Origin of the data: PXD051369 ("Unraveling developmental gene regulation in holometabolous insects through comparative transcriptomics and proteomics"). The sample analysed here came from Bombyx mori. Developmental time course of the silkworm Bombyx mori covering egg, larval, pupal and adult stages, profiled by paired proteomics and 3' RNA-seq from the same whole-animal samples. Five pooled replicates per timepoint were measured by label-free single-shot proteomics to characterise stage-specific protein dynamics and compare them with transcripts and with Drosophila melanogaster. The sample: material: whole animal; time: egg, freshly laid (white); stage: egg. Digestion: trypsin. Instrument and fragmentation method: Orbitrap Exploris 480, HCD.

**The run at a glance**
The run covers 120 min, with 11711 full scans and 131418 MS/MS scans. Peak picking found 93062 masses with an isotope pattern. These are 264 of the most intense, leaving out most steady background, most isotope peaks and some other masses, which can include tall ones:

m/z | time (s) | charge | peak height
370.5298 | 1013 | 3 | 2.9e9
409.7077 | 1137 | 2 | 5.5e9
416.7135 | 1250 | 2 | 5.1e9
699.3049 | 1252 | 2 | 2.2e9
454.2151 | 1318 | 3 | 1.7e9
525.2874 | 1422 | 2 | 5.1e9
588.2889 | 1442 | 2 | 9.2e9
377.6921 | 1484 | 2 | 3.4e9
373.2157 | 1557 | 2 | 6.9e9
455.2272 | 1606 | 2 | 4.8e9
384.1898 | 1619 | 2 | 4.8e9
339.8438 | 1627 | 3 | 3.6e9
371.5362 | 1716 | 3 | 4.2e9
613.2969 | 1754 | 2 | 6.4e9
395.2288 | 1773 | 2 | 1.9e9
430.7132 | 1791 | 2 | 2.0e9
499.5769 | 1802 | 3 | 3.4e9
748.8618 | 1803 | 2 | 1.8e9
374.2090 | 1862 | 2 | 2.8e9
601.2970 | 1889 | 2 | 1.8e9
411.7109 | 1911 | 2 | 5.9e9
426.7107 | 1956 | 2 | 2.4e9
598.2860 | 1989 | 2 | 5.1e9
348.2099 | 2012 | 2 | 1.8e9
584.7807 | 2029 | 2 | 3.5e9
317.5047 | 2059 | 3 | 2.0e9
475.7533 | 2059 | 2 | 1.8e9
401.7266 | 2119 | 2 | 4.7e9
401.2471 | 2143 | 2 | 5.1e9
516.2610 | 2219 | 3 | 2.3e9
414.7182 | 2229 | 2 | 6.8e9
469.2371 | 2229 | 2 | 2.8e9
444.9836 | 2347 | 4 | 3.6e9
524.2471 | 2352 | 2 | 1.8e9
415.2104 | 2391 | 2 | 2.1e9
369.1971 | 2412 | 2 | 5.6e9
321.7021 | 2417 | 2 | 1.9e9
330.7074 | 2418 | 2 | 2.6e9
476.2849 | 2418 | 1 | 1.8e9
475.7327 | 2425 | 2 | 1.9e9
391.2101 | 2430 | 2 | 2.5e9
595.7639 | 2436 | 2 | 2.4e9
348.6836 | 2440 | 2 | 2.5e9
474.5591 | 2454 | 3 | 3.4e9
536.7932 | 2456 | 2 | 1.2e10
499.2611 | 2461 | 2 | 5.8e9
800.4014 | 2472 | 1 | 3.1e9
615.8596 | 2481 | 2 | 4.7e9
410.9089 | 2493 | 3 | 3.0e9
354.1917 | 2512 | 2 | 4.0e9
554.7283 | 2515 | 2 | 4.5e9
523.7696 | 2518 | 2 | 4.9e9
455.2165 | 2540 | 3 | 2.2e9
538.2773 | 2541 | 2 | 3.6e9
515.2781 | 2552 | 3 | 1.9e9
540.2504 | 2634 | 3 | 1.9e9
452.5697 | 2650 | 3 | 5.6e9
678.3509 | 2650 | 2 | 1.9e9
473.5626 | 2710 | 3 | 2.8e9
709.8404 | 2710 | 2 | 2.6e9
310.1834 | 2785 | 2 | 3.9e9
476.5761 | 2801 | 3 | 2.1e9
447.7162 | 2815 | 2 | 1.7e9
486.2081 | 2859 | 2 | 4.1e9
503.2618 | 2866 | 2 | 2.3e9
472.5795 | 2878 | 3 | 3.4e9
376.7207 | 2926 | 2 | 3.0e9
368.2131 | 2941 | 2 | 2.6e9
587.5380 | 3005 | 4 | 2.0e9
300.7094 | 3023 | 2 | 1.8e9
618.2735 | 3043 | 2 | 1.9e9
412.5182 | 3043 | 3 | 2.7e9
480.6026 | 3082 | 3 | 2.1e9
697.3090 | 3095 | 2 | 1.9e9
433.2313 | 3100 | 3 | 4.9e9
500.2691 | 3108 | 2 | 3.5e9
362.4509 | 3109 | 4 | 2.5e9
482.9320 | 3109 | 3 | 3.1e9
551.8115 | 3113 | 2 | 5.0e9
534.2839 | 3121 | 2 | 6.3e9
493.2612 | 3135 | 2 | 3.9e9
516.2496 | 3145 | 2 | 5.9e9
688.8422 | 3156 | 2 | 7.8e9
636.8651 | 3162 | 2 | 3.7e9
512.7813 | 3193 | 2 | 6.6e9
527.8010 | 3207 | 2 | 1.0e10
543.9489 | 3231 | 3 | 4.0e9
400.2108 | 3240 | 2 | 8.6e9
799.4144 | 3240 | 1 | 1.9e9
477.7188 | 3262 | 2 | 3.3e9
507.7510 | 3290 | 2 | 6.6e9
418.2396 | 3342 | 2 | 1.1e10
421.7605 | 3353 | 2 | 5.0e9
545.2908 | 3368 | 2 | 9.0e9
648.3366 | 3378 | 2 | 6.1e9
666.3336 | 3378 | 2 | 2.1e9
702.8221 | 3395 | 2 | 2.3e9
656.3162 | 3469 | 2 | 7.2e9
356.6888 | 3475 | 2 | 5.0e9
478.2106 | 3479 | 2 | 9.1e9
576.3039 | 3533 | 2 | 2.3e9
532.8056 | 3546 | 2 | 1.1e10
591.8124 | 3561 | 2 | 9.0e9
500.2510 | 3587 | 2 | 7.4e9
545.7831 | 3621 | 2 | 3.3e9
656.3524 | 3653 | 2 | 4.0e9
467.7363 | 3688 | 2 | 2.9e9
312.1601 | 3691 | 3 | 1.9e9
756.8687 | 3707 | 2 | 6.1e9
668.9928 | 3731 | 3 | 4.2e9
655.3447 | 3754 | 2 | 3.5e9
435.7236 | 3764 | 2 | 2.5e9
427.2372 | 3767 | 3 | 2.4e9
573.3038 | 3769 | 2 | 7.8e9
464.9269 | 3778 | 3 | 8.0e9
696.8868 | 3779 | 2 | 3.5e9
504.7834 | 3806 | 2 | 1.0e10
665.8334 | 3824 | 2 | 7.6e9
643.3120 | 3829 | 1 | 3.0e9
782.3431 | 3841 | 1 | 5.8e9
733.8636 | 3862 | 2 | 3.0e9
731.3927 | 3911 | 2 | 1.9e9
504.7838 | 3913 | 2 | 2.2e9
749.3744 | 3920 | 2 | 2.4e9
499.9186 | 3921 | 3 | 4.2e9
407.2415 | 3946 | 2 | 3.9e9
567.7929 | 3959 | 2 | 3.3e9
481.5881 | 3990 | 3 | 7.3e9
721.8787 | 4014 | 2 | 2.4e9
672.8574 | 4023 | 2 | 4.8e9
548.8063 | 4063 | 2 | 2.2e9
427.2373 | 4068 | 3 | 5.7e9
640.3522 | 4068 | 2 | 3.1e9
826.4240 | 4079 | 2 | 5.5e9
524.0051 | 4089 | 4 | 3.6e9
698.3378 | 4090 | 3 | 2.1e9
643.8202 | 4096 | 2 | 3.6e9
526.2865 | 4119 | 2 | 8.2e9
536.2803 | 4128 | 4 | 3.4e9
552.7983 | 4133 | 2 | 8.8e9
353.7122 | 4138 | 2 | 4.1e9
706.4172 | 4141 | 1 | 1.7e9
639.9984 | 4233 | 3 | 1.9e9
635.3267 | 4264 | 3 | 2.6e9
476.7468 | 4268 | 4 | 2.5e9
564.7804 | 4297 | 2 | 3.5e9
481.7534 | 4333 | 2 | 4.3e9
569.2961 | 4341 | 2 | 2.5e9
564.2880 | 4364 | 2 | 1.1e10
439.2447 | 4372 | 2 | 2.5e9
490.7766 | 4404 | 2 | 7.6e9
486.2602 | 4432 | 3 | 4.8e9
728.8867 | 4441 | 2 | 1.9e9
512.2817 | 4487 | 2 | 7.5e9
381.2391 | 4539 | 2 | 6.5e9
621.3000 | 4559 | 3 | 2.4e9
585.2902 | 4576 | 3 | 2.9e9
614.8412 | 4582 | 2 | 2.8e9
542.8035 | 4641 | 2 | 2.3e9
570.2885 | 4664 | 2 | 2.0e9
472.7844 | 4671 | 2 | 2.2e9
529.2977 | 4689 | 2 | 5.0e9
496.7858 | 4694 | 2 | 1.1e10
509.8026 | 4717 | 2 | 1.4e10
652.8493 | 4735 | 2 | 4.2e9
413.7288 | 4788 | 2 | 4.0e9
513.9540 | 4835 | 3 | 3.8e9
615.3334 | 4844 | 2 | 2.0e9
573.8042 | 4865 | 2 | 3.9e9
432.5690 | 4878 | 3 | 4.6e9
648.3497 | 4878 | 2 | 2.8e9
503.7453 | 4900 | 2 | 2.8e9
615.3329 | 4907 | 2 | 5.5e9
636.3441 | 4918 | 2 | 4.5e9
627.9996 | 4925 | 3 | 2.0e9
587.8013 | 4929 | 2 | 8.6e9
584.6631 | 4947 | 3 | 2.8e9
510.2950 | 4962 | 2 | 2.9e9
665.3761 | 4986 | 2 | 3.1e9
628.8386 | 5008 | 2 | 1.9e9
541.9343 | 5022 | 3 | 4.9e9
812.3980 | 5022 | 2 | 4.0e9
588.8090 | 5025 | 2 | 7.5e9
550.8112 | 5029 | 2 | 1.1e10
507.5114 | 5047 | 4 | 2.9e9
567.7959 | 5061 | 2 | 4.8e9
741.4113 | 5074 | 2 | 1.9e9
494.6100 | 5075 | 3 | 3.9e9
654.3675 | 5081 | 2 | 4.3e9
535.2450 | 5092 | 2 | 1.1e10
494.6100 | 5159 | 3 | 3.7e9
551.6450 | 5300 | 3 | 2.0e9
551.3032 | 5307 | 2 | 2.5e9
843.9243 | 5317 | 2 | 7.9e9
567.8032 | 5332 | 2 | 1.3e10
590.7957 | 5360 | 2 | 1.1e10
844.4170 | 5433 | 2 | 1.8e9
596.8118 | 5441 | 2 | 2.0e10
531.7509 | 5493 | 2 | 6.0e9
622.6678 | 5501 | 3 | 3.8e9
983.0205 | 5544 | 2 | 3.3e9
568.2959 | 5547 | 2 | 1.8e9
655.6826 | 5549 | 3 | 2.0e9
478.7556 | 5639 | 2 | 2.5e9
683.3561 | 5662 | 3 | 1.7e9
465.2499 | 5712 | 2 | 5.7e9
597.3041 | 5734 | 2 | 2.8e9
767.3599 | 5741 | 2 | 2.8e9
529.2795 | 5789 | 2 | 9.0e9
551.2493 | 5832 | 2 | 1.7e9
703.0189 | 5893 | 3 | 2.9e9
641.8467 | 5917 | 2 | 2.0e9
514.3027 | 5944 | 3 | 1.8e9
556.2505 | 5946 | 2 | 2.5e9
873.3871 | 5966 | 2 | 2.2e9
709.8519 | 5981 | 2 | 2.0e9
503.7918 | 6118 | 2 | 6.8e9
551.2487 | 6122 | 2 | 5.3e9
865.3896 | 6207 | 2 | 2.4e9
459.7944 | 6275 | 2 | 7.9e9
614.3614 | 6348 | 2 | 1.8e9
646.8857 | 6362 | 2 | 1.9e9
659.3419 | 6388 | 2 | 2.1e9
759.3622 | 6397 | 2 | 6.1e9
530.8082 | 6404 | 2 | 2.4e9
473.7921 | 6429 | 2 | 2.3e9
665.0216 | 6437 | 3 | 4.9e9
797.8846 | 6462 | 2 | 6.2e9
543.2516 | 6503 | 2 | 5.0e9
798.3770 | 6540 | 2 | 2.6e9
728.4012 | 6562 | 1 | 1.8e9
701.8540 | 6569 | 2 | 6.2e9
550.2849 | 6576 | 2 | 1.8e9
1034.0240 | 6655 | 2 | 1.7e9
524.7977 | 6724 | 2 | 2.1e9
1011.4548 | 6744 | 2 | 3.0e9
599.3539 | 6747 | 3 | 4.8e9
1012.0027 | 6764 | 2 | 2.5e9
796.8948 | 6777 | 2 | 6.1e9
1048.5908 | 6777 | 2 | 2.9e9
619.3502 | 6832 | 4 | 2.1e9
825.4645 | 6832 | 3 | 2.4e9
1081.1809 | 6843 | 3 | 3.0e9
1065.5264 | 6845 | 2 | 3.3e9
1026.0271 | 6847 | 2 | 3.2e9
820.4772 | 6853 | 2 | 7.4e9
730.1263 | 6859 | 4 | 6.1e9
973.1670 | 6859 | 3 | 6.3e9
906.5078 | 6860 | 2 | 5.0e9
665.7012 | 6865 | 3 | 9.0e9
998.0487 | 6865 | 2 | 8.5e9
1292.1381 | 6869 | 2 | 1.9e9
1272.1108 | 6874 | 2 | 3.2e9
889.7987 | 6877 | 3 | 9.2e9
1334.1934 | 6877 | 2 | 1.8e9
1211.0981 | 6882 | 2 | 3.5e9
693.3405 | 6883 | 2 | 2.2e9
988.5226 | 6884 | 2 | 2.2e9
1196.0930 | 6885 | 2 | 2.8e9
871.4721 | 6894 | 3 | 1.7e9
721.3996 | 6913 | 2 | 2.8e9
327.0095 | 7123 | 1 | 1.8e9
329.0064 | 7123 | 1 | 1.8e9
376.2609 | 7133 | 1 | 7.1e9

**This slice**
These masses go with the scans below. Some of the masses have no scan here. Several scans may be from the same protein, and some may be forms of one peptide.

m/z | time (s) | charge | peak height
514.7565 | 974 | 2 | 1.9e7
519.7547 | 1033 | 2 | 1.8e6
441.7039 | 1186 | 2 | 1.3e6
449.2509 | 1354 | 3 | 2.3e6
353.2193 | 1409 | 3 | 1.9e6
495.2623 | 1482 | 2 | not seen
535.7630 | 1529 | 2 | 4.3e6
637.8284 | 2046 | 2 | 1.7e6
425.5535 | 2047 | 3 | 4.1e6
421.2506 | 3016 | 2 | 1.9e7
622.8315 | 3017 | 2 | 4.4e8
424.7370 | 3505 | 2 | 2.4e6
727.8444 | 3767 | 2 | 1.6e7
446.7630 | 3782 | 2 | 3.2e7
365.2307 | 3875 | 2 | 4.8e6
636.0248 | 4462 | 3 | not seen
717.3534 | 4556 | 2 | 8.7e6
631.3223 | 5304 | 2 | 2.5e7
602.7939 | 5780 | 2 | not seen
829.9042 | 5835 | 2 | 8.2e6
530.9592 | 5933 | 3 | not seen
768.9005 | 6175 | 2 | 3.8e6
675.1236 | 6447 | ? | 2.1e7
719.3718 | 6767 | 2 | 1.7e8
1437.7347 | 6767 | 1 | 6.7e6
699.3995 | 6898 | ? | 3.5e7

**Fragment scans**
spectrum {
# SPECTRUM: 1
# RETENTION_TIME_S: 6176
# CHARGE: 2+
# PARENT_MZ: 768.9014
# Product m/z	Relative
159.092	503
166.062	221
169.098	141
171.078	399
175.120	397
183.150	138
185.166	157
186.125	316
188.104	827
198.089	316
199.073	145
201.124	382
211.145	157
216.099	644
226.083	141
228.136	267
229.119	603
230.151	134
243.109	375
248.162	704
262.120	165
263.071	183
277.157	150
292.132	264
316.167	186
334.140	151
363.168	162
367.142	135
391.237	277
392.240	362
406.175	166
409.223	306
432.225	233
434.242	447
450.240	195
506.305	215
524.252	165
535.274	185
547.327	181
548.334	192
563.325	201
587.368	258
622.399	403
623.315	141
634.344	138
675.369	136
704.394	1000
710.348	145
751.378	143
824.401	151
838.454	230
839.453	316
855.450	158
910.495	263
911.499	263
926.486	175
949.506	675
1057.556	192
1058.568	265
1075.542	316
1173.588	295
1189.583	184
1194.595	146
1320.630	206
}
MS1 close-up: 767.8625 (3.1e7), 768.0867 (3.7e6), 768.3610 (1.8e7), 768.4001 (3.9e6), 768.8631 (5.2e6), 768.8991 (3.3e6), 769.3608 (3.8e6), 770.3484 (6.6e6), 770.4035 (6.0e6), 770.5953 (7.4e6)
Ions assigned:
535.274 y5
634.344 y6
949.506 y9
1194.595 y11
229.119 b2
710.348 y13-NH3 2+
201.124 a2
Leading candidate: VEINMPAFVTEASK selected as M+1 (confidence 0.70) / none of these (confidence 0.30)

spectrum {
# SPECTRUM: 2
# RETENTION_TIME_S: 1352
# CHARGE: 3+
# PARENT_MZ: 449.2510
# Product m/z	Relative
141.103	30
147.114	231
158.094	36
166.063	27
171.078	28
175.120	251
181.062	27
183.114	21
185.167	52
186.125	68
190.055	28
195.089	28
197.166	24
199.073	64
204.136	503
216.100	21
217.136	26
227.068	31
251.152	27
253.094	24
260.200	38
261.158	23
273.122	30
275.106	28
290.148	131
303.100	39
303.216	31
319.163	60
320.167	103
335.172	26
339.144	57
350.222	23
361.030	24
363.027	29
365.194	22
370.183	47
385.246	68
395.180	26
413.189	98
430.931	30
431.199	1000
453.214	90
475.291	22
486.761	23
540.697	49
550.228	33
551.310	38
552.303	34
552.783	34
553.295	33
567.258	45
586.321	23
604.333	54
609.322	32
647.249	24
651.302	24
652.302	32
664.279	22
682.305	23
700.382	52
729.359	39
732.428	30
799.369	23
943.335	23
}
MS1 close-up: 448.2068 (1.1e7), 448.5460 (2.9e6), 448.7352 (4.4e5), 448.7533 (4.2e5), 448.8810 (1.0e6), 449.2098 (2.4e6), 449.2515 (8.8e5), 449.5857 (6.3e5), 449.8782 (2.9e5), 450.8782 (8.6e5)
Ions assigned:
147.114 y1
260.200 y2
475.291 y4
604.333 y5
732.428 y6
552.783 y9 2+
609.322 y10 2+
486.761 b8 2+
586.321 y5-H2O
Leading candidate: KLDQEKETNLK (confidence 0.90)

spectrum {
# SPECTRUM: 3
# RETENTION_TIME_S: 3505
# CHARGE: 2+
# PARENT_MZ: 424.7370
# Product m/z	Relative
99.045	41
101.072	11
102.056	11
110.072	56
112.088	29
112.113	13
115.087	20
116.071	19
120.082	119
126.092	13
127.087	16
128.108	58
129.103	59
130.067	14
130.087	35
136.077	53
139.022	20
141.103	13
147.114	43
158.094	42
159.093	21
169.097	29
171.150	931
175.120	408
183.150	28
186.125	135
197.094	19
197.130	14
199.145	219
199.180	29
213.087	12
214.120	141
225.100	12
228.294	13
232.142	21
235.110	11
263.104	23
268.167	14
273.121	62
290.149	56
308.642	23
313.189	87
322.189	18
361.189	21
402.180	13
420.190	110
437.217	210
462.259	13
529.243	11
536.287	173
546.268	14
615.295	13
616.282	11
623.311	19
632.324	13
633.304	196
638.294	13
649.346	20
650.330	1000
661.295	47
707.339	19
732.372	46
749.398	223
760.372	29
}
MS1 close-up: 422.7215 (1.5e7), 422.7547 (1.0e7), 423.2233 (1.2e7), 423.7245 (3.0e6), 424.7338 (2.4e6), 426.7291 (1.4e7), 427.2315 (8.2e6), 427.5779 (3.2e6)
Ions assigned:
175.120 y1
290.149 y2
437.217 y3
536.287 y4
650.330 y5
749.398 y6
199.145 b2
313.189 b3
158.094 y1-NH3
273.121 y2-NH3
420.190 y3-NH3
632.324 y5-H2O
633.304 y5-NH3
732.372 y6-NH3
171.150 a2
186.125 int. VN-CO
214.120 int. VN
235.110 int. FD-CO
263.104 int. FD
361.189 int. NVF
112.088 Imm-R-NH3
120.082 Imm-F
Leading candidate: VVNVFDR (confidence 0.99)

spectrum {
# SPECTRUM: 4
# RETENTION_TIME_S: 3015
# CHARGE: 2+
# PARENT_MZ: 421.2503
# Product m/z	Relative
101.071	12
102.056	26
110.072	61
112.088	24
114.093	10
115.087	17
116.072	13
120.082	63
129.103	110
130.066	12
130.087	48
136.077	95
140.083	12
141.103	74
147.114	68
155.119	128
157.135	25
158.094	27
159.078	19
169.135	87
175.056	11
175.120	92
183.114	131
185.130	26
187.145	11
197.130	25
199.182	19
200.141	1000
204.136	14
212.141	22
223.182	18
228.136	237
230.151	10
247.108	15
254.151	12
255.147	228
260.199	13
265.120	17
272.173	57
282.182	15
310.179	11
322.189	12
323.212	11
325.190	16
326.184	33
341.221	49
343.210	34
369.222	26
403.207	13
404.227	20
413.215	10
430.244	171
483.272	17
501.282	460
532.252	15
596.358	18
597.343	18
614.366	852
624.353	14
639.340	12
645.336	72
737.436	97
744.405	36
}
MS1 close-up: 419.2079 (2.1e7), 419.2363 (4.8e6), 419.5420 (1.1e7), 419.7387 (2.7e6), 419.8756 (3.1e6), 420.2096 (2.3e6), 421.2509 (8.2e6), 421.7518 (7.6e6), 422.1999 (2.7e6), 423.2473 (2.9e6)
Ions assigned:
175.120 y1
272.173 y2
343.210 y3
430.244 y4
501.282 y5
614.366 y6
228.136 b2
341.221 b3
158.094 y1-NH3
255.147 y2-NH3
326.184 y3-NH3
413.215 y4-NH3
483.272 y5-H2O
596.358 y6-H2O
597.343 y6-NH3
323.212 b3-H2O
200.141 a2
157.135 int. LA-CO
159.078 int. AS
185.130 int. LA
112.088 Imm-R-NH3
Leading candidate: NILASAPR (confidence 0.99)

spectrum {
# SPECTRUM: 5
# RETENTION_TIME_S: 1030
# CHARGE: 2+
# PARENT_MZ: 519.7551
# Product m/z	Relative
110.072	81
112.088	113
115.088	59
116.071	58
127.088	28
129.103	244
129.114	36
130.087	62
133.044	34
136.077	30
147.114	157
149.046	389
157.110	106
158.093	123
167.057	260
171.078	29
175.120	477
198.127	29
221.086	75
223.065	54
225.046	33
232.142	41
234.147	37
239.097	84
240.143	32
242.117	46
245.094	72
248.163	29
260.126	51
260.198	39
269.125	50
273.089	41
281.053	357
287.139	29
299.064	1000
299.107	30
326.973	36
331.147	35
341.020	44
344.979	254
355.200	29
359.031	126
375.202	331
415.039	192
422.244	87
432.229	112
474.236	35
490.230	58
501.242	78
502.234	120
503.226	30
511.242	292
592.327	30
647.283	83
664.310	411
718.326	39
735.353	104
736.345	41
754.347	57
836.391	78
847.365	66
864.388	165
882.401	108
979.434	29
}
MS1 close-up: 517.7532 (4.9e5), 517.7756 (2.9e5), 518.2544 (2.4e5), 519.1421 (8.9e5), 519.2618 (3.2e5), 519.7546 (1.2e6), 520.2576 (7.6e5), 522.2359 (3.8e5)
Ions assigned:
175.120 y1
375.202 y3
490.230 y4
754.347 y6
882.401 y7
664.310 b5
735.353 b6
864.388 b7
157.110 y1-H2O
158.093 y1-NH3
287.139 y2-NH3
647.283 b5-NH3
718.326 b6-NH3
847.365 b7-NH3
129.114 a1
836.391 a7
511.242 prec-NH3 2+
112.088 Imm-R-NH3
136.077 Imm-Y
Leading candidate: RQYTDAER (confidence 0.99)

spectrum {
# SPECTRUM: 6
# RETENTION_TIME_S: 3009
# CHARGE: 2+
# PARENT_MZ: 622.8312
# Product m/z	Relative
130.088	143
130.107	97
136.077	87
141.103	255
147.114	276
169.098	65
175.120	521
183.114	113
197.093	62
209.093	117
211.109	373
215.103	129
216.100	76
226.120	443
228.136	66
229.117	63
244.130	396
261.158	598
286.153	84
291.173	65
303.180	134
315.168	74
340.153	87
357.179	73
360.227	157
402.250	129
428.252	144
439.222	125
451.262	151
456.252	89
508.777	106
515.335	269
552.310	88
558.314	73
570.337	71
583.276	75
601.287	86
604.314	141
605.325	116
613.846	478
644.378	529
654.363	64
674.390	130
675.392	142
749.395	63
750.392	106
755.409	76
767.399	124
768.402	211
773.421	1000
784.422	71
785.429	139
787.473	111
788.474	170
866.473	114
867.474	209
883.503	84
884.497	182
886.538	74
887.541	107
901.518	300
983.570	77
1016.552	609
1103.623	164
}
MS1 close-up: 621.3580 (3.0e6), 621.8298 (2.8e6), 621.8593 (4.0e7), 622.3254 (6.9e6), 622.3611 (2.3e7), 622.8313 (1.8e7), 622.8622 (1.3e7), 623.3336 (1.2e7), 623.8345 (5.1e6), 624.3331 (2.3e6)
Ions assigned:
175.120 y1
303.180 y2
402.250 y3
515.335 y4
644.378 y5
773.421 y6
901.518 y7
451.262 y7 2+
1016.552 y8
508.777 y8 2+
558.314 y9 2+
229.117 b2
601.287 b5
286.153 y2-NH3
755.409 y6-H2O
883.503 y7-H2O
884.497 y7-NH3
211.109 b2-H2O
583.276 b5-H2O
215.103 int. VD
228.136 int. VQ
244.130 int. DK
Leading candidate: [+42.0106]-SVDKEELVQR (confidence 0.99)

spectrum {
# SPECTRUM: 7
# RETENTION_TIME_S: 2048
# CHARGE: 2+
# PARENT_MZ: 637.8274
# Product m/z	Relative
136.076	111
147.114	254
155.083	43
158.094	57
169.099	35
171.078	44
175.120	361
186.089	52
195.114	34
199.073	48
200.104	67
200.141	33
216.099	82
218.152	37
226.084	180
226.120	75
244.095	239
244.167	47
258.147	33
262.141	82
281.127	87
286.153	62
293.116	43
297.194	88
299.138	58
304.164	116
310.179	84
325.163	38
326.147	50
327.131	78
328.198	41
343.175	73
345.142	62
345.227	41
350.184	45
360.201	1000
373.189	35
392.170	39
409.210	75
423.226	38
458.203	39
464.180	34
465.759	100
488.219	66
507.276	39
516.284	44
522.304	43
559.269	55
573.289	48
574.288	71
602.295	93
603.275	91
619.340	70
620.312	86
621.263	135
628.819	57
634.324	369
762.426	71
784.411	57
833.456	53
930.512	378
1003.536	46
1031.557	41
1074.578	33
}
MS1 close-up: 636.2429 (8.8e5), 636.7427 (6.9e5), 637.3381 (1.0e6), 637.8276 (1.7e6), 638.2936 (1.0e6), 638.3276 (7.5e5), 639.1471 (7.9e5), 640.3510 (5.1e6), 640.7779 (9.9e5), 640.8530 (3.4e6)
Ions assigned:
147.114 y1
262.141 y2
409.210 y3
634.324 y5
762.426 y6
833.456 y7
930.512 y8
465.759 y8 2+
1031.557 y9
516.284 y9 2+
244.095 b2
345.142 b3
507.276 y9-H2O 2+
226.084 b2-H2O
327.131 b3-H2O
216.099 a2
628.819 prec-H2O 2+
297.194 int. PAK
373.189 int. PQF
488.219 int. PQFD
522.304 int. PAKPQ
Leading candidate: ENTPAKPQFDK (confidence 0.99)

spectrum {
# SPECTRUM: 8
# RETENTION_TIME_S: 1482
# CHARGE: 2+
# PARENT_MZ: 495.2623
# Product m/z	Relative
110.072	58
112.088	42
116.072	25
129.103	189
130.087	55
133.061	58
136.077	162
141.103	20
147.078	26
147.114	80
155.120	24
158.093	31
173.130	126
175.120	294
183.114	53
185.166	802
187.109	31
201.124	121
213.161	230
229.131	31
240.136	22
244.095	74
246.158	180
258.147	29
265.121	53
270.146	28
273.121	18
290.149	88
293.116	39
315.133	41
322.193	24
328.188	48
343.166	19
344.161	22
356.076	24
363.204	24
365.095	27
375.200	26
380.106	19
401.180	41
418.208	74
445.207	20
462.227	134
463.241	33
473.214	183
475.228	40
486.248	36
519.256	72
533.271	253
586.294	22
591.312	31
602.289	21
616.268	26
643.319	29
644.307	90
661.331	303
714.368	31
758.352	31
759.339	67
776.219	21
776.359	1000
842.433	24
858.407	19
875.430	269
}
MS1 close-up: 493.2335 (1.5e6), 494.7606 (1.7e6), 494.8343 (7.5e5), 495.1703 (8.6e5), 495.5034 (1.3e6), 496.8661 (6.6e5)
Ions assigned:
175.120 y1
246.158 y2
375.200 y3
533.271 y5
661.331 y6
776.359 y7
875.430 y8
213.161 b2
328.188 b3
158.093 y1-NH3
229.131 y2-NH3
445.207 y4-NH3
643.319 y6-H2O
644.307 y6-NH3
758.352 y7-H2O
759.339 y7-NH3
858.407 y8-NH3
185.166 a2
486.248 prec-NH3 2+
244.095 int. DQ
315.133 int. DQA
343.166 int. VDQ
112.088 Imm-R-NH3
Leading candidate: IVDQASEAR selected as M+1 (confidence 0.99)

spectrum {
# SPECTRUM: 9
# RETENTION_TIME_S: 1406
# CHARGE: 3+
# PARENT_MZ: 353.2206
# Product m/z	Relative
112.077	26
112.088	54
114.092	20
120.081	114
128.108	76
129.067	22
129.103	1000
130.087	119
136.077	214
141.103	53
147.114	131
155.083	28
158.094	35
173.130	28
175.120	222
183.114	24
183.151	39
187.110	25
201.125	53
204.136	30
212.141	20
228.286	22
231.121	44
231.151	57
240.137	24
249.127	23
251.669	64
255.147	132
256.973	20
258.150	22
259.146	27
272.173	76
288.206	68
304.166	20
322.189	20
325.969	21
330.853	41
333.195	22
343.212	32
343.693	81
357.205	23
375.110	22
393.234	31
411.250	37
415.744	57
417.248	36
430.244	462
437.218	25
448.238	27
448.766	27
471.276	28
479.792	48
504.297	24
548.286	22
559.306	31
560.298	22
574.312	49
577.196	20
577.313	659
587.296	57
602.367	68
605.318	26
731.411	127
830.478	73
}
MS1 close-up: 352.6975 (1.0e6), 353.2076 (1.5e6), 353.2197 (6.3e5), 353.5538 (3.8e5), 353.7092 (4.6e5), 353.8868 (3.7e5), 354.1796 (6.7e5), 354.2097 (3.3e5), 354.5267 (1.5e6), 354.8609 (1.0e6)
Ions assigned:
175.120 y1
288.206 y2
417.248 y3
602.367 y4
731.411 y5
830.478 y6
415.744 y6 2+
479.792 y7 2+
158.094 y1-NH3
357.205 y5-H2O 2+
471.276 y7-NH3 2+
112.088 Imm-R-NH3
Leading candidate: VKVEK[+57.0215]ELR (confidence 0.75) / none of these (confidence 0.25)

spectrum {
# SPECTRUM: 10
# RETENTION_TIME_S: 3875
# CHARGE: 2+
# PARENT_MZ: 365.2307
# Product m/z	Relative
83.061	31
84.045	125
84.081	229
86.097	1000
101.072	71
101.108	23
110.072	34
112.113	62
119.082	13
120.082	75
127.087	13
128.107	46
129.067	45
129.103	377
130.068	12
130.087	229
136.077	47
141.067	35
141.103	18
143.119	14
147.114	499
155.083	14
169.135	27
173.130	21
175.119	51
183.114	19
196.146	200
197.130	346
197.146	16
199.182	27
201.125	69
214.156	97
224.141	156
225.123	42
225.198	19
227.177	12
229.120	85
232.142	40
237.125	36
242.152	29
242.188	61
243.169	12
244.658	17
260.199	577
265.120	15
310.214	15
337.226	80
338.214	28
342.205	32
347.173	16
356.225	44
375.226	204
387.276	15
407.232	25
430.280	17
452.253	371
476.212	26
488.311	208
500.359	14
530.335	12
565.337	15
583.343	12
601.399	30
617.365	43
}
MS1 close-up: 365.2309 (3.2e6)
Ions assigned:
147.114 y1
260.199 y2
375.226 y3
488.311 y4
244.658 y4 2+
601.399 y5
129.067 b2
242.152 b3
583.343 b6
129.103 y1-H2O
130.087 y1-NH3
242.188 y2-H2O
243.169 y2-NH3
224.141 b3-H2O
337.226 b4-H2O
452.253 b5-H2O
565.337 b6-H2O
101.072 a2
214.156 a3
356.225 prec-H2O 2+
199.182 int. IL-CO
201.125 int. LD-CO
227.177 int. IL
229.120 int. LD
342.205 int. ILD
84.081 Imm-K-NH3
86.097 Imm-L/I
101.108 Imm-K
Leading candidate: AGILDIK (confidence 0.90)

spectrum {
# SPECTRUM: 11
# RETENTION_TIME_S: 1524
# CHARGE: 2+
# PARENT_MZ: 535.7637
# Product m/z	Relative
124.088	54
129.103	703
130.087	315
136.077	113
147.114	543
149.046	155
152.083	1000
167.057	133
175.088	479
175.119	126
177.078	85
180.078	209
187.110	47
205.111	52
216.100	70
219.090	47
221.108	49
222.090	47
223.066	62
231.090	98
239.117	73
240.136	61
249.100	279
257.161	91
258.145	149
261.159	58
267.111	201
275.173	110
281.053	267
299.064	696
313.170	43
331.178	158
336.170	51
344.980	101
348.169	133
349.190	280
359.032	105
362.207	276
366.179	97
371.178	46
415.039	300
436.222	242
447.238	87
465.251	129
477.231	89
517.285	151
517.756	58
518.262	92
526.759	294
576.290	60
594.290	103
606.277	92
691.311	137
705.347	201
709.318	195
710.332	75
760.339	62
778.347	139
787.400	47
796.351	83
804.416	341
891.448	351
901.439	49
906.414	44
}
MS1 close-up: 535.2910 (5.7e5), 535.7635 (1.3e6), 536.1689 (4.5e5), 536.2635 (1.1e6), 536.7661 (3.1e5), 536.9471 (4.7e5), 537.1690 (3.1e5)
Ions assigned:
147.114 y1
275.173 y2
362.207 y3
477.231 y4
239.117 y4 2+
606.277 y5
705.347 y6
804.416 y7
891.448 y8
180.078 b1
267.111 b2
366.179 b3
465.251 b4
594.290 b5
709.318 b6
796.351 b7
129.103 y1-H2O
130.087 y1-NH3
257.161 y2-H2O
258.145 y2-NH3
249.100 b2-H2O
348.169 b3-H2O
447.238 b4-H2O
691.311 b6-H2O
778.347 b7-H2O
152.083 a1
526.759 prec-H2O 2+
187.110 int. SV
216.100 int. SQ
Leading candidate: [+42.0106]-HSVVEDSQK (confidence 0.85) / none of these (confidence 0.15)

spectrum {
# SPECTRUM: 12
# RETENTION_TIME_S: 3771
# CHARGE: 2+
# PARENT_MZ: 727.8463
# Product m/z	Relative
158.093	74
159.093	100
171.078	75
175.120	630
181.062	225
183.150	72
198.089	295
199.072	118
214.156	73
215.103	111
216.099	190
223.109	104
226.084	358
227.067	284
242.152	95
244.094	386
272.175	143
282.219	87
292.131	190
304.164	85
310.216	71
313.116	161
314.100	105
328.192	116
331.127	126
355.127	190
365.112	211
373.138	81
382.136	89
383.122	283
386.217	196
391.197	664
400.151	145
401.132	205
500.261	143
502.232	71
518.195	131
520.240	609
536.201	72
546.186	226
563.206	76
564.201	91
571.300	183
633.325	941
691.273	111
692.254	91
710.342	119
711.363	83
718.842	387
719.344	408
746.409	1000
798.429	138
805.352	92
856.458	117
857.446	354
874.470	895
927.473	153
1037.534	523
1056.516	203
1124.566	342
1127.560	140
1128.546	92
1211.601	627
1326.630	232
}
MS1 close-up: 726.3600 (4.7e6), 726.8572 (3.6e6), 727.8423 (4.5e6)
Ions assigned:
175.120 y1
304.164 y2
391.197 y3
520.240 y4
633.325 y5
746.409 y6
874.470 y7
1037.534 y8
1124.566 y9
1211.601 y10
1326.630 y11
244.094 b2
331.127 b3
158.093 y1-NH3
502.232 y4-H2O
856.458 y7-H2O
857.446 y7-NH3
226.084 b2-H2O
227.067 b2-NH3
313.116 b3-H2O
314.100 b3-NH3
400.151 b4-H2O
401.132 b4-NH3
564.201 b5-NH3
691.273 b6-H2O
692.254 b6-NH3
216.099 a2
718.842 prec-H2O 2+
214.156 int. QL-CO
242.152 int. QL
292.131 int. YQ
719.344 prec-H2O 2+ isotope
Leading candidate: QDSSYQLLESER (confidence 0.99)

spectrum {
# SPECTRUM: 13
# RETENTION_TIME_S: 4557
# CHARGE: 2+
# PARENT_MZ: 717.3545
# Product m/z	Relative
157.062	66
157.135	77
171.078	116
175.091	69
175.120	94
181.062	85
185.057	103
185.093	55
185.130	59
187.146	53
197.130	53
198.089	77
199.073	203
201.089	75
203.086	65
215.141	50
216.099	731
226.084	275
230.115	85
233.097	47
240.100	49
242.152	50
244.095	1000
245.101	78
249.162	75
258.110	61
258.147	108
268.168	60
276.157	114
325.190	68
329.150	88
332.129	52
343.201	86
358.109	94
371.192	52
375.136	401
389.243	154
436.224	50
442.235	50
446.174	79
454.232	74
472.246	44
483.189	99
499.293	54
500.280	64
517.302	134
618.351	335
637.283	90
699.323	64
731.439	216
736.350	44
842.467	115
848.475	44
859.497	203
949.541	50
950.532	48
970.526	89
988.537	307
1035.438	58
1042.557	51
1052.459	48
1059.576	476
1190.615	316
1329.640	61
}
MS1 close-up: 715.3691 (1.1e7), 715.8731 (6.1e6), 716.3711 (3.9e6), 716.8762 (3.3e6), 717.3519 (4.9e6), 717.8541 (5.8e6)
Ions assigned:
276.157 y2
389.243 y3
517.302 y4
618.351 y5
731.439 y6
859.497 y7
988.537 y8
1059.576 y9
1190.615 y10
244.095 b2
375.136 b3
446.174 b4
258.147 y2-H2O
499.293 y4-H2O
500.280 y4-NH3
842.467 y7-NH3
970.526 y8-H2O
1042.557 y9-NH3
226.084 b2-H2O
358.109 b3-NH3
216.099 a2
175.091 int. MA-CO
187.146 int. LT-CO
197.130 int. LT-H2O
201.089 int. AE
203.086 int. MA
215.141 int. LT
230.115 int. TQ
240.100 int. EQ-H2O
242.152 int. QL
258.110 int. EQ
325.190 int. QLT-H2O
329.150 int. AEQ
332.129 int. EMA
343.201 int. QLT
442.235 int. AEQL
472.246 int. EQLT
Leading candidate: NEMAEQLTQLEK (confidence 0.99)

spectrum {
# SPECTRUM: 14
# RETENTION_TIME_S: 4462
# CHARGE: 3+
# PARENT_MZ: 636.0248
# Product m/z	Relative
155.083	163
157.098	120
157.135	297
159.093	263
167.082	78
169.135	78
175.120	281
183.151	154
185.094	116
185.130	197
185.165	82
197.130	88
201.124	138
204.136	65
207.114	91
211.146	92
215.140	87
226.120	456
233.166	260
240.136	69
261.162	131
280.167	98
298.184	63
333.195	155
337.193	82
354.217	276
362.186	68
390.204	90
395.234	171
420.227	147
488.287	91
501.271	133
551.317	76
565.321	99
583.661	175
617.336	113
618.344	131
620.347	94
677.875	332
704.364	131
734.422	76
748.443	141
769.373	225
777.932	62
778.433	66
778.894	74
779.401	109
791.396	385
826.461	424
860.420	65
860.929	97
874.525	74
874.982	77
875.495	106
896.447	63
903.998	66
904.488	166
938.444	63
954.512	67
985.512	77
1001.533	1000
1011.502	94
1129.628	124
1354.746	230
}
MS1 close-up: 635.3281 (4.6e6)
Ions assigned:
175.120 y1
488.287 y4
617.336 y5
704.364 y6
791.396 y7
904.488 y8
1001.533 y9
501.271 y9 2+
1129.628 y10
565.321 y10 2+
1354.746 y12
677.875 y12 2+
734.422 y13 2+
777.932 y14 2+
826.461 y15 2+
874.982 y16 2+
583.661 y16 3+
157.098 b2
551.317 b6
620.347 y11-H2O 2+
333.195 b4-H2O
420.227 b5-H2O
155.083 int. GP
157.135 int. AI-CO
167.082 int. PS-H2O
183.151 int. LP-CO
185.094 int. PS
185.130 int. AI
201.124 int. SL
211.146 int. LP
226.120 int. PQ
354.217 int. PQK
395.234 int. PPSL
618.344 y5 isotope
778.433 y14 2+ isotope
Leading candidate: VGPPSLPQKPLSSEAIER selected as M+1 (confidence 0.99)

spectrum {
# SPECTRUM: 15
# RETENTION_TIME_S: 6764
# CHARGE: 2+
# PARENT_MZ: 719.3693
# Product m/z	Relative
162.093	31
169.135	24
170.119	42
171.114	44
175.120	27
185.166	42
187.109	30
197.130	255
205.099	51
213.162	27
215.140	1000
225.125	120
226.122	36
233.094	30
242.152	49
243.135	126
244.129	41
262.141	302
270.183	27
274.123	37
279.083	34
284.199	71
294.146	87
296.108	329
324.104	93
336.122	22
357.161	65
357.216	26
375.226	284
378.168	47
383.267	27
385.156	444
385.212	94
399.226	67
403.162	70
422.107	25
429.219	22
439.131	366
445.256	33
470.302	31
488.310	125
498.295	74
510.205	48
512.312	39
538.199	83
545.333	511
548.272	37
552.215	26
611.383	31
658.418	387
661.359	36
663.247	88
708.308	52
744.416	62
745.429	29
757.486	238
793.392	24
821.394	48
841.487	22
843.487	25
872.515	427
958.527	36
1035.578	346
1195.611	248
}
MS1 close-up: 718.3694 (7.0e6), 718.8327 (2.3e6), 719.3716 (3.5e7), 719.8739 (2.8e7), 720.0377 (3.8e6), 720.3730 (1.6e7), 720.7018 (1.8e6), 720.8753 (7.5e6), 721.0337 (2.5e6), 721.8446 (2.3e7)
Ions assigned:
262.141 y2
375.226 y3
488.310 y4
545.333 y5
658.418 y6
757.486 y7
872.515 y8
1035.578 y9
1195.611 y10
243.135 b2
244.129 y2-H2O
357.216 y3-H2O
470.302 y4-H2O
225.125 b2-H2O
385.156 b3-H2O
663.247 b5-H2O
215.140 a2
171.114 int. LG
185.166 int. VL-CO
213.162 int. VL
270.183 int. VLG
274.123 int. IC[+57.0215]
284.199 int. LGL
296.108 int. C[+57.0215]Y-CO
324.104 int. C[+57.0215]Y
378.168 int. YDV
383.267 int. VLGL
385.212 int. DVLG
399.226 int. GLLD
439.131 int. C[+57.0215]YD
538.199 int. C[+57.0215]YDV
552.215 int. IC[+57.0215]YD
Leading candidate: EIC[+57.0215]YDVLGLLDK (confidence 0.99)

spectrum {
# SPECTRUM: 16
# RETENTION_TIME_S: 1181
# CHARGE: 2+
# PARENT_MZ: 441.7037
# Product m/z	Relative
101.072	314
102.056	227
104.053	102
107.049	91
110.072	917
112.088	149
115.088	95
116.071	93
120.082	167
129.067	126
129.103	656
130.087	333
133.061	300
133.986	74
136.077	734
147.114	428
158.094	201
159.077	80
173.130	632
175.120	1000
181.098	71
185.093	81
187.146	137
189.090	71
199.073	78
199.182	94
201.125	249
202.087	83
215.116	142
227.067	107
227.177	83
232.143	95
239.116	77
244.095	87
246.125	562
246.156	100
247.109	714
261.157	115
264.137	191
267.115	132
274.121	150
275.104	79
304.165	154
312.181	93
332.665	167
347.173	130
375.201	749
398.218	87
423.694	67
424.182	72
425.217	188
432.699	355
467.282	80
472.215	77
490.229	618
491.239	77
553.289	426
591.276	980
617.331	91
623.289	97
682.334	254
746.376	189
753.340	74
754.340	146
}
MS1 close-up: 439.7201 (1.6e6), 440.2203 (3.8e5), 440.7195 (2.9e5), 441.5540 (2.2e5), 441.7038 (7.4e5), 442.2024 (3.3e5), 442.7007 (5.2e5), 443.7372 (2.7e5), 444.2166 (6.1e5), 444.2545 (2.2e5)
Compared with scan 5, the neutral mass is about 156.10 Da lighter. Shared peaks include that scan's y1, y3, y4 and y6.
Ions assigned:
175.120 y1
304.165 y2
375.201 y3
490.229 y4
591.276 y5
754.340 y6
158.094 y1-NH3
472.215 y4-H2O
274.121 b2-H2O
275.104 b2-NH3
101.072 a1
264.137 a2
432.699 prec-H2O 2+
102.056 Imm-E
112.088 Imm-R-NH3
136.077 Imm-Y
Leading candidate: QYTDAER (confidence 0.98)

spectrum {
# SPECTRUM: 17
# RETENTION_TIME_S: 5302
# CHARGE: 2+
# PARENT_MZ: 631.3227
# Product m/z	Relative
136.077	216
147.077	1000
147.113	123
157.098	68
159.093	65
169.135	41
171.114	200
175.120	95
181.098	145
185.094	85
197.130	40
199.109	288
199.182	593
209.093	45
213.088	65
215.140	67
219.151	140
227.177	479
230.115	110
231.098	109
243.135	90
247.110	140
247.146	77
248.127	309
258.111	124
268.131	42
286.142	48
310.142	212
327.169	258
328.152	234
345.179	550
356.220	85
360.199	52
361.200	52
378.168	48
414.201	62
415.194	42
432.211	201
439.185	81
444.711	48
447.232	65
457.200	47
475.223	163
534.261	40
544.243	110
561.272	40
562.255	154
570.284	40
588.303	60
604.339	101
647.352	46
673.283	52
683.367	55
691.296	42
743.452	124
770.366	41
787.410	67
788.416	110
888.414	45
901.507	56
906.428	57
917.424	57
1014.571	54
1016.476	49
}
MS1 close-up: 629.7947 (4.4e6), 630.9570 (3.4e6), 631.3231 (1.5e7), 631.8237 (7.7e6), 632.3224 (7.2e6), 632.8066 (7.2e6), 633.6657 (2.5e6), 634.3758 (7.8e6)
Ions assigned:
147.077 y1
248.127 y2
345.179 y3
432.211 y4
906.428 y8
227.177 b2
356.220 b3
683.367 b6
230.115 y2-H2O
231.098 y2-NH3
327.169 y3-H2O
328.152 y3-NH3
414.201 y4-H2O
561.272 y5-H2O
562.255 y5-NH3
691.296 y6-NH3
888.414 y8-H2O
199.182 a2
157.098 int. SP-CO
171.114 int. PT-CO
181.098 int. PT-H2O
185.094 int. SP
199.109 int. PT
215.140 int. LE-CO
243.135 int. LE
268.131 int. SPT-H2O
286.142 int. SPT
378.168 int. TEF
475.223 int. PTEF
Leading candidate: ILEPTEFSPTQ (confidence 0.99)

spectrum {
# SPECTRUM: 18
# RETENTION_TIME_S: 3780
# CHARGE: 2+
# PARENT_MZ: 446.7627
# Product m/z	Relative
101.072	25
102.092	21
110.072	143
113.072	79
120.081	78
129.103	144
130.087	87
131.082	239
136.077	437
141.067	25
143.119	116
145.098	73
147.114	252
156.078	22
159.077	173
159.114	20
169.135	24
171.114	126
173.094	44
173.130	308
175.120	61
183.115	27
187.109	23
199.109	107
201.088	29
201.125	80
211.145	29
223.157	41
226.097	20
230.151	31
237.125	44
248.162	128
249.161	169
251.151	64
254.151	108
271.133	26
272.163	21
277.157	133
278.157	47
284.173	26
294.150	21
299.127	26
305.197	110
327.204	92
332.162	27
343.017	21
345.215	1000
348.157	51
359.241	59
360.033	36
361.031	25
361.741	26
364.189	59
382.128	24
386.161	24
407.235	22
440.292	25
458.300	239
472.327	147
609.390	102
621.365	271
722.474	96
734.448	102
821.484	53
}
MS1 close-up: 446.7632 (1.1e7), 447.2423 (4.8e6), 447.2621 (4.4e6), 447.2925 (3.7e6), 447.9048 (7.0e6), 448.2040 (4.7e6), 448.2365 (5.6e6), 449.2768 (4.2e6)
Ions assigned:
147.114 y1
248.162 y2
345.215 y3
458.300 y4
621.365 y5
734.448 y6
821.484 y7
159.077 b2
272.163 b3
129.103 y1-H2O
130.087 y1-NH3
230.151 y2-H2O
327.204 y3-H2O
440.292 y4-H2O
141.067 b2-H2O
254.151 b3-H2O
131.082 a2
171.114 int. PT-CO
173.130 int. SL-CO
183.115 int. SL-H2O
199.109 int. PT
201.125 int. SL
211.145 int. LP
249.161 int. LY-CO
277.157 int. LY
364.189 int. SLY
136.077 Imm-Y
Leading candidate: ASLYLPTK (confidence 0.99)

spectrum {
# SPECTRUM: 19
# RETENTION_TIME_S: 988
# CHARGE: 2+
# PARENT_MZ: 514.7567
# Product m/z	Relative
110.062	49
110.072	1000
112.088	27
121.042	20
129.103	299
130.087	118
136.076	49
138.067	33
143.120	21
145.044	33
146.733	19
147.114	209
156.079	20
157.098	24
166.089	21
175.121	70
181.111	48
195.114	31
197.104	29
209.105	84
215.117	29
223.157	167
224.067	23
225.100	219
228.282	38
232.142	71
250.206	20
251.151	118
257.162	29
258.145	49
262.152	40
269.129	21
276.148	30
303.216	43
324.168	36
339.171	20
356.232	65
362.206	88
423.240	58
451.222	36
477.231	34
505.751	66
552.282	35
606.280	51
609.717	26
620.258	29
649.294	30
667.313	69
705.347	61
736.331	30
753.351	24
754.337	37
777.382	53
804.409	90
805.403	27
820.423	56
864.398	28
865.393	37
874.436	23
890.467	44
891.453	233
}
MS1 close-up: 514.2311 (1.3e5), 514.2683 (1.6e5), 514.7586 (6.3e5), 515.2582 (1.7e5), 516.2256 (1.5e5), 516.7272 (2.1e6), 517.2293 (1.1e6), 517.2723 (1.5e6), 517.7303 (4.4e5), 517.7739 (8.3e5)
Relative to scan 11, the neutral mass is about 42.01 Da lighter. Shared peaks include scan 11's y1, y3, y4, y5, y6, y7 and y8. Shifted by that mass: that scan's b2 to 225.100, b3 to 324.168, b4 to 423.240, b5 to 552.282, b6 to 667.313.
Ions assigned:
147.114 y1
362.206 y3
477.231 y4
606.280 y5
705.347 y6
804.409 y7
891.453 y8
225.100 b2
324.168 b3
423.240 b4
552.282 b5
667.313 b6
754.337 b7
129.103 y1-H2O
130.087 y1-NH3
257.162 y2-H2O
258.145 y2-NH3
874.436 y8-NH3
649.294 b6-H2O
736.331 b7-H2O
864.398 b8-H2O
197.104 a2
505.751 prec-H2O 2+
110.072 Imm-H
Leading candidate: HSVVEDSQK (confidence 0.99)

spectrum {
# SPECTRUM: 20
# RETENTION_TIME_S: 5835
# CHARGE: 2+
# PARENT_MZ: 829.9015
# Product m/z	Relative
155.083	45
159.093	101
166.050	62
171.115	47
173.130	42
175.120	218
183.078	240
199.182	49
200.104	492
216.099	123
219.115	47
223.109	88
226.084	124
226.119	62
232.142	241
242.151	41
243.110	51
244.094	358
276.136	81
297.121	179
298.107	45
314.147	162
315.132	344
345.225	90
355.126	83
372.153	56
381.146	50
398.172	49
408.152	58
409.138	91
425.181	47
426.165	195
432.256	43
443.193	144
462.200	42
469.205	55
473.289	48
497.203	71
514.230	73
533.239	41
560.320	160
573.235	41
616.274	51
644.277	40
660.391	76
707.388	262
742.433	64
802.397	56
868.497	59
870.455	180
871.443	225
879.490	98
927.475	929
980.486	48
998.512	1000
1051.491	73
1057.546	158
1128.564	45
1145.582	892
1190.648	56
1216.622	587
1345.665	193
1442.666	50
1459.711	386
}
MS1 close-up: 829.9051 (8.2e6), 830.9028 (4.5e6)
Ions assigned:
175.120 y1
232.142 y2
345.225 y3
473.289 y4
560.320 y5
707.388 y6
870.455 y7
927.475 y8
998.512 y9
1145.582 y10
1216.622 y11
1345.665 y12
1459.711 y13
200.104 b2
314.147 b3
443.193 b4
514.230 b5
1128.564 y10-NH3
183.078 b2-NH3
297.121 b3-NH3
425.181 b4-H2O
426.165 b4-NH3
497.203 b5-NH3
644.277 b6-NH3
171.115 int. IG
216.099 int. SQ
219.115 int. AF
226.084 int. NE-H2O
242.151 int. QI
243.110 int. QN
244.094 int. NE
276.136 int. FAG
315.132 int. NEA
372.153 int. QNE
398.172 int. YFS
462.200 int. NEAF
Leading candidate: AQNEAFAGYFSQIGR (confidence 0.99)

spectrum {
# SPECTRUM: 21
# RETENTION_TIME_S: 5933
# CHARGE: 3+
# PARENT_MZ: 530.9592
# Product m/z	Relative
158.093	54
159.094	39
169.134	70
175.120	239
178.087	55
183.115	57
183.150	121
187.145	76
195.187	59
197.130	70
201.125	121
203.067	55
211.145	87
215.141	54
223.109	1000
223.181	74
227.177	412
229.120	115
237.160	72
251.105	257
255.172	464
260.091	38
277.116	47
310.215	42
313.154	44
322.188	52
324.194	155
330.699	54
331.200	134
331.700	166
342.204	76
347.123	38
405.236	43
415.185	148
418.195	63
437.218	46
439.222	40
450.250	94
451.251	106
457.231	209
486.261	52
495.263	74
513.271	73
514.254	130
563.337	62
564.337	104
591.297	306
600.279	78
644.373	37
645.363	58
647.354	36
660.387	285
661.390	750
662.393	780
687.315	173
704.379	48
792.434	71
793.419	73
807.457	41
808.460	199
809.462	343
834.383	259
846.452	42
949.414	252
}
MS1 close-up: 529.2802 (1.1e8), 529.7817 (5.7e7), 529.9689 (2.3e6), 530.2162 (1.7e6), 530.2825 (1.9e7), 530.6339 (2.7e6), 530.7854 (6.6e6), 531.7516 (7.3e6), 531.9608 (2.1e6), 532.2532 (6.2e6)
Ions assigned:
175.120 y1
591.297 y5
704.379 y6
211.145 b2
310.215 b3
158.093 y1-NH3
183.150 a2
Leading candidate: LPVLYYHIPSMTR selected as M+1 (confidence 0.55) / none of these (confidence 0.45)

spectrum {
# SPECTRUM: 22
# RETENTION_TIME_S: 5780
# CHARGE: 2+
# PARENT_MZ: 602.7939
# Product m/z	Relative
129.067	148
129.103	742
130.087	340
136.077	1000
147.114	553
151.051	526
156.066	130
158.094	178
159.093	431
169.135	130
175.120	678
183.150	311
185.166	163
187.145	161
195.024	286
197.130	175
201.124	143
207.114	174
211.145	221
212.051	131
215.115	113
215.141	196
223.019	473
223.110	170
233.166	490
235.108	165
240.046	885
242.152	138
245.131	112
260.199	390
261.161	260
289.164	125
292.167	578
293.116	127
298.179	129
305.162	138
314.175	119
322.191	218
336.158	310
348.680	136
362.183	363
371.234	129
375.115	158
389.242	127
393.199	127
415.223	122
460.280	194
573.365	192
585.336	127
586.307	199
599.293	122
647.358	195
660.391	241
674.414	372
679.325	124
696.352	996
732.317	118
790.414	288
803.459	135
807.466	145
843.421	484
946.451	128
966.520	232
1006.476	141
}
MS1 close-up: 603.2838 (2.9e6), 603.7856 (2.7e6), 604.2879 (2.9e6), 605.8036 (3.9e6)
Ions assigned: none
Leading candidate: no reliable match

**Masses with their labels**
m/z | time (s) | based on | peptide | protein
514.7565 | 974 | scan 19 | HSVVEDSQK | 14-3-3zeta
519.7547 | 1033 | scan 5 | RQYTDAER | Glucosidase 2 subunit beta (L8B6C5)
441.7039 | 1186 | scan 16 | QYTDAER | Glucosidase 2 subunit beta (L8B6C5)
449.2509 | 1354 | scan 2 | KLDQEKETNLK | Glucosidase 2 subunit beta (L8B6C5)
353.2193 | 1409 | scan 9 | VKVEK[+57.0215]ELR (uncertain) | 14-3-3zeta, if the peptide is right
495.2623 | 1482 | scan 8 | IVDQASEAR selected as M+1 | Glucosidase 2 subunit beta (L8B6C5)
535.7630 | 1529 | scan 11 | [+42.0106]-HSVVEDSQK | 14-3-3zeta
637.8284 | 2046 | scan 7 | ENTPAKPQFDK | Histone chaperone asf1 (A0A8R1WJF0)
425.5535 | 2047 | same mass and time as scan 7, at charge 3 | ENTPAKPQFDK | Histone chaperone asf1 (A0A8R1WJF0)
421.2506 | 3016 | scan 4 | NILASAPR | Histone chaperone asf1 (A0A8R1WJF0)
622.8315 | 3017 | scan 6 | [+42.0106]-SVDKEELVQR | 14-3-3zeta
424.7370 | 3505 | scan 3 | VVNVFDR | Glucosidase 2 subunit beta (L8B6C5)
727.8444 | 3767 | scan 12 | QDSSYQLLESER | NIPSNAP domain-containing protein (A0A8R2M2P3)
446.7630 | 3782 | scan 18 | ASLYLPTK | Glucosidase 2 subunit beta (L8B6C5)
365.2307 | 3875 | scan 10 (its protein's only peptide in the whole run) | AGILDIK | NACHT and WD repeat domain-containing protein 2 (A0A8R2AIY1) (rests on one peptide)
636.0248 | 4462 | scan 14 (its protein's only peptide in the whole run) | VGPPSLPQKPLSSEAIER selected as M+1 | N-acetylneuraminate lyase (A0A8R2AK68) (rests on one peptide)
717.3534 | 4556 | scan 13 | NEMAEQLTQLEK | Glucosidase 2 subunit beta (L8B6C5)
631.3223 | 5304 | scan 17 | ILEPTEFSPTQ | NIPSNAP domain-containing protein (A0A8R2M2P3)
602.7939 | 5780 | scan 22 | no label | -
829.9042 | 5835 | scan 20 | AQNEAFAGYFSQIGR | NIPSNAP domain-containing protein (A0A8R2M2P3)
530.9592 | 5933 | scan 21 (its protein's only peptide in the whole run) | LPVLYYHIPSMTR selected as M+1 (uncertain) | N-acetylneuraminate lyase (A0A8R2AK68), if the peptide is right (rests on one peptide)
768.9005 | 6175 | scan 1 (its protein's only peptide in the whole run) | VEINMPAFVTEASK selected as M+1 (uncertain) | N-acetylneuraminate lyase (A0A8R2AK68), if the peptide is right (rests on one peptide)
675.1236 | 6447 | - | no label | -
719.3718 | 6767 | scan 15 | EIC[+57.0215]YDVLGLLDK | 14-3-3zeta
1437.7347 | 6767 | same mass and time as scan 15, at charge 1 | EIC[+57.0215]YDVLGLLDK | 14-3-3zeta
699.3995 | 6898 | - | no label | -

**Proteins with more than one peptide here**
- Scans 2, 3, 5, 8, 13, 16 and 18: 7 peptides of Glucosidase 2 subunit beta (101746261, L8B6C5). These scans cover residues 39-46, 164-175, 216-226, 250-256 and 362-378 of its 523 residues.
- Scans 4 and 7: 2 peptides of Histone chaperone asf1 (101742242, A0A8R1WJF0). These scans cover residues 126-136 and 140-147 of its 216 residues.
- Scans 6, 11, 15 and 19: 3 peptides of 14-3-3 protein zeta (14-3-3zeta, Q2F637). These scans cover residues 2-11, 94-105 and 141-149 of its 247 residues. Scan 9 may belong here too.
- Scans 12, 17 and 20: 3 peptides of NIPSNAP domain-containing protein (A0A8R2M2P3). These scans cover residues 133-144, 202-216 and 263-273 of its 273 residues.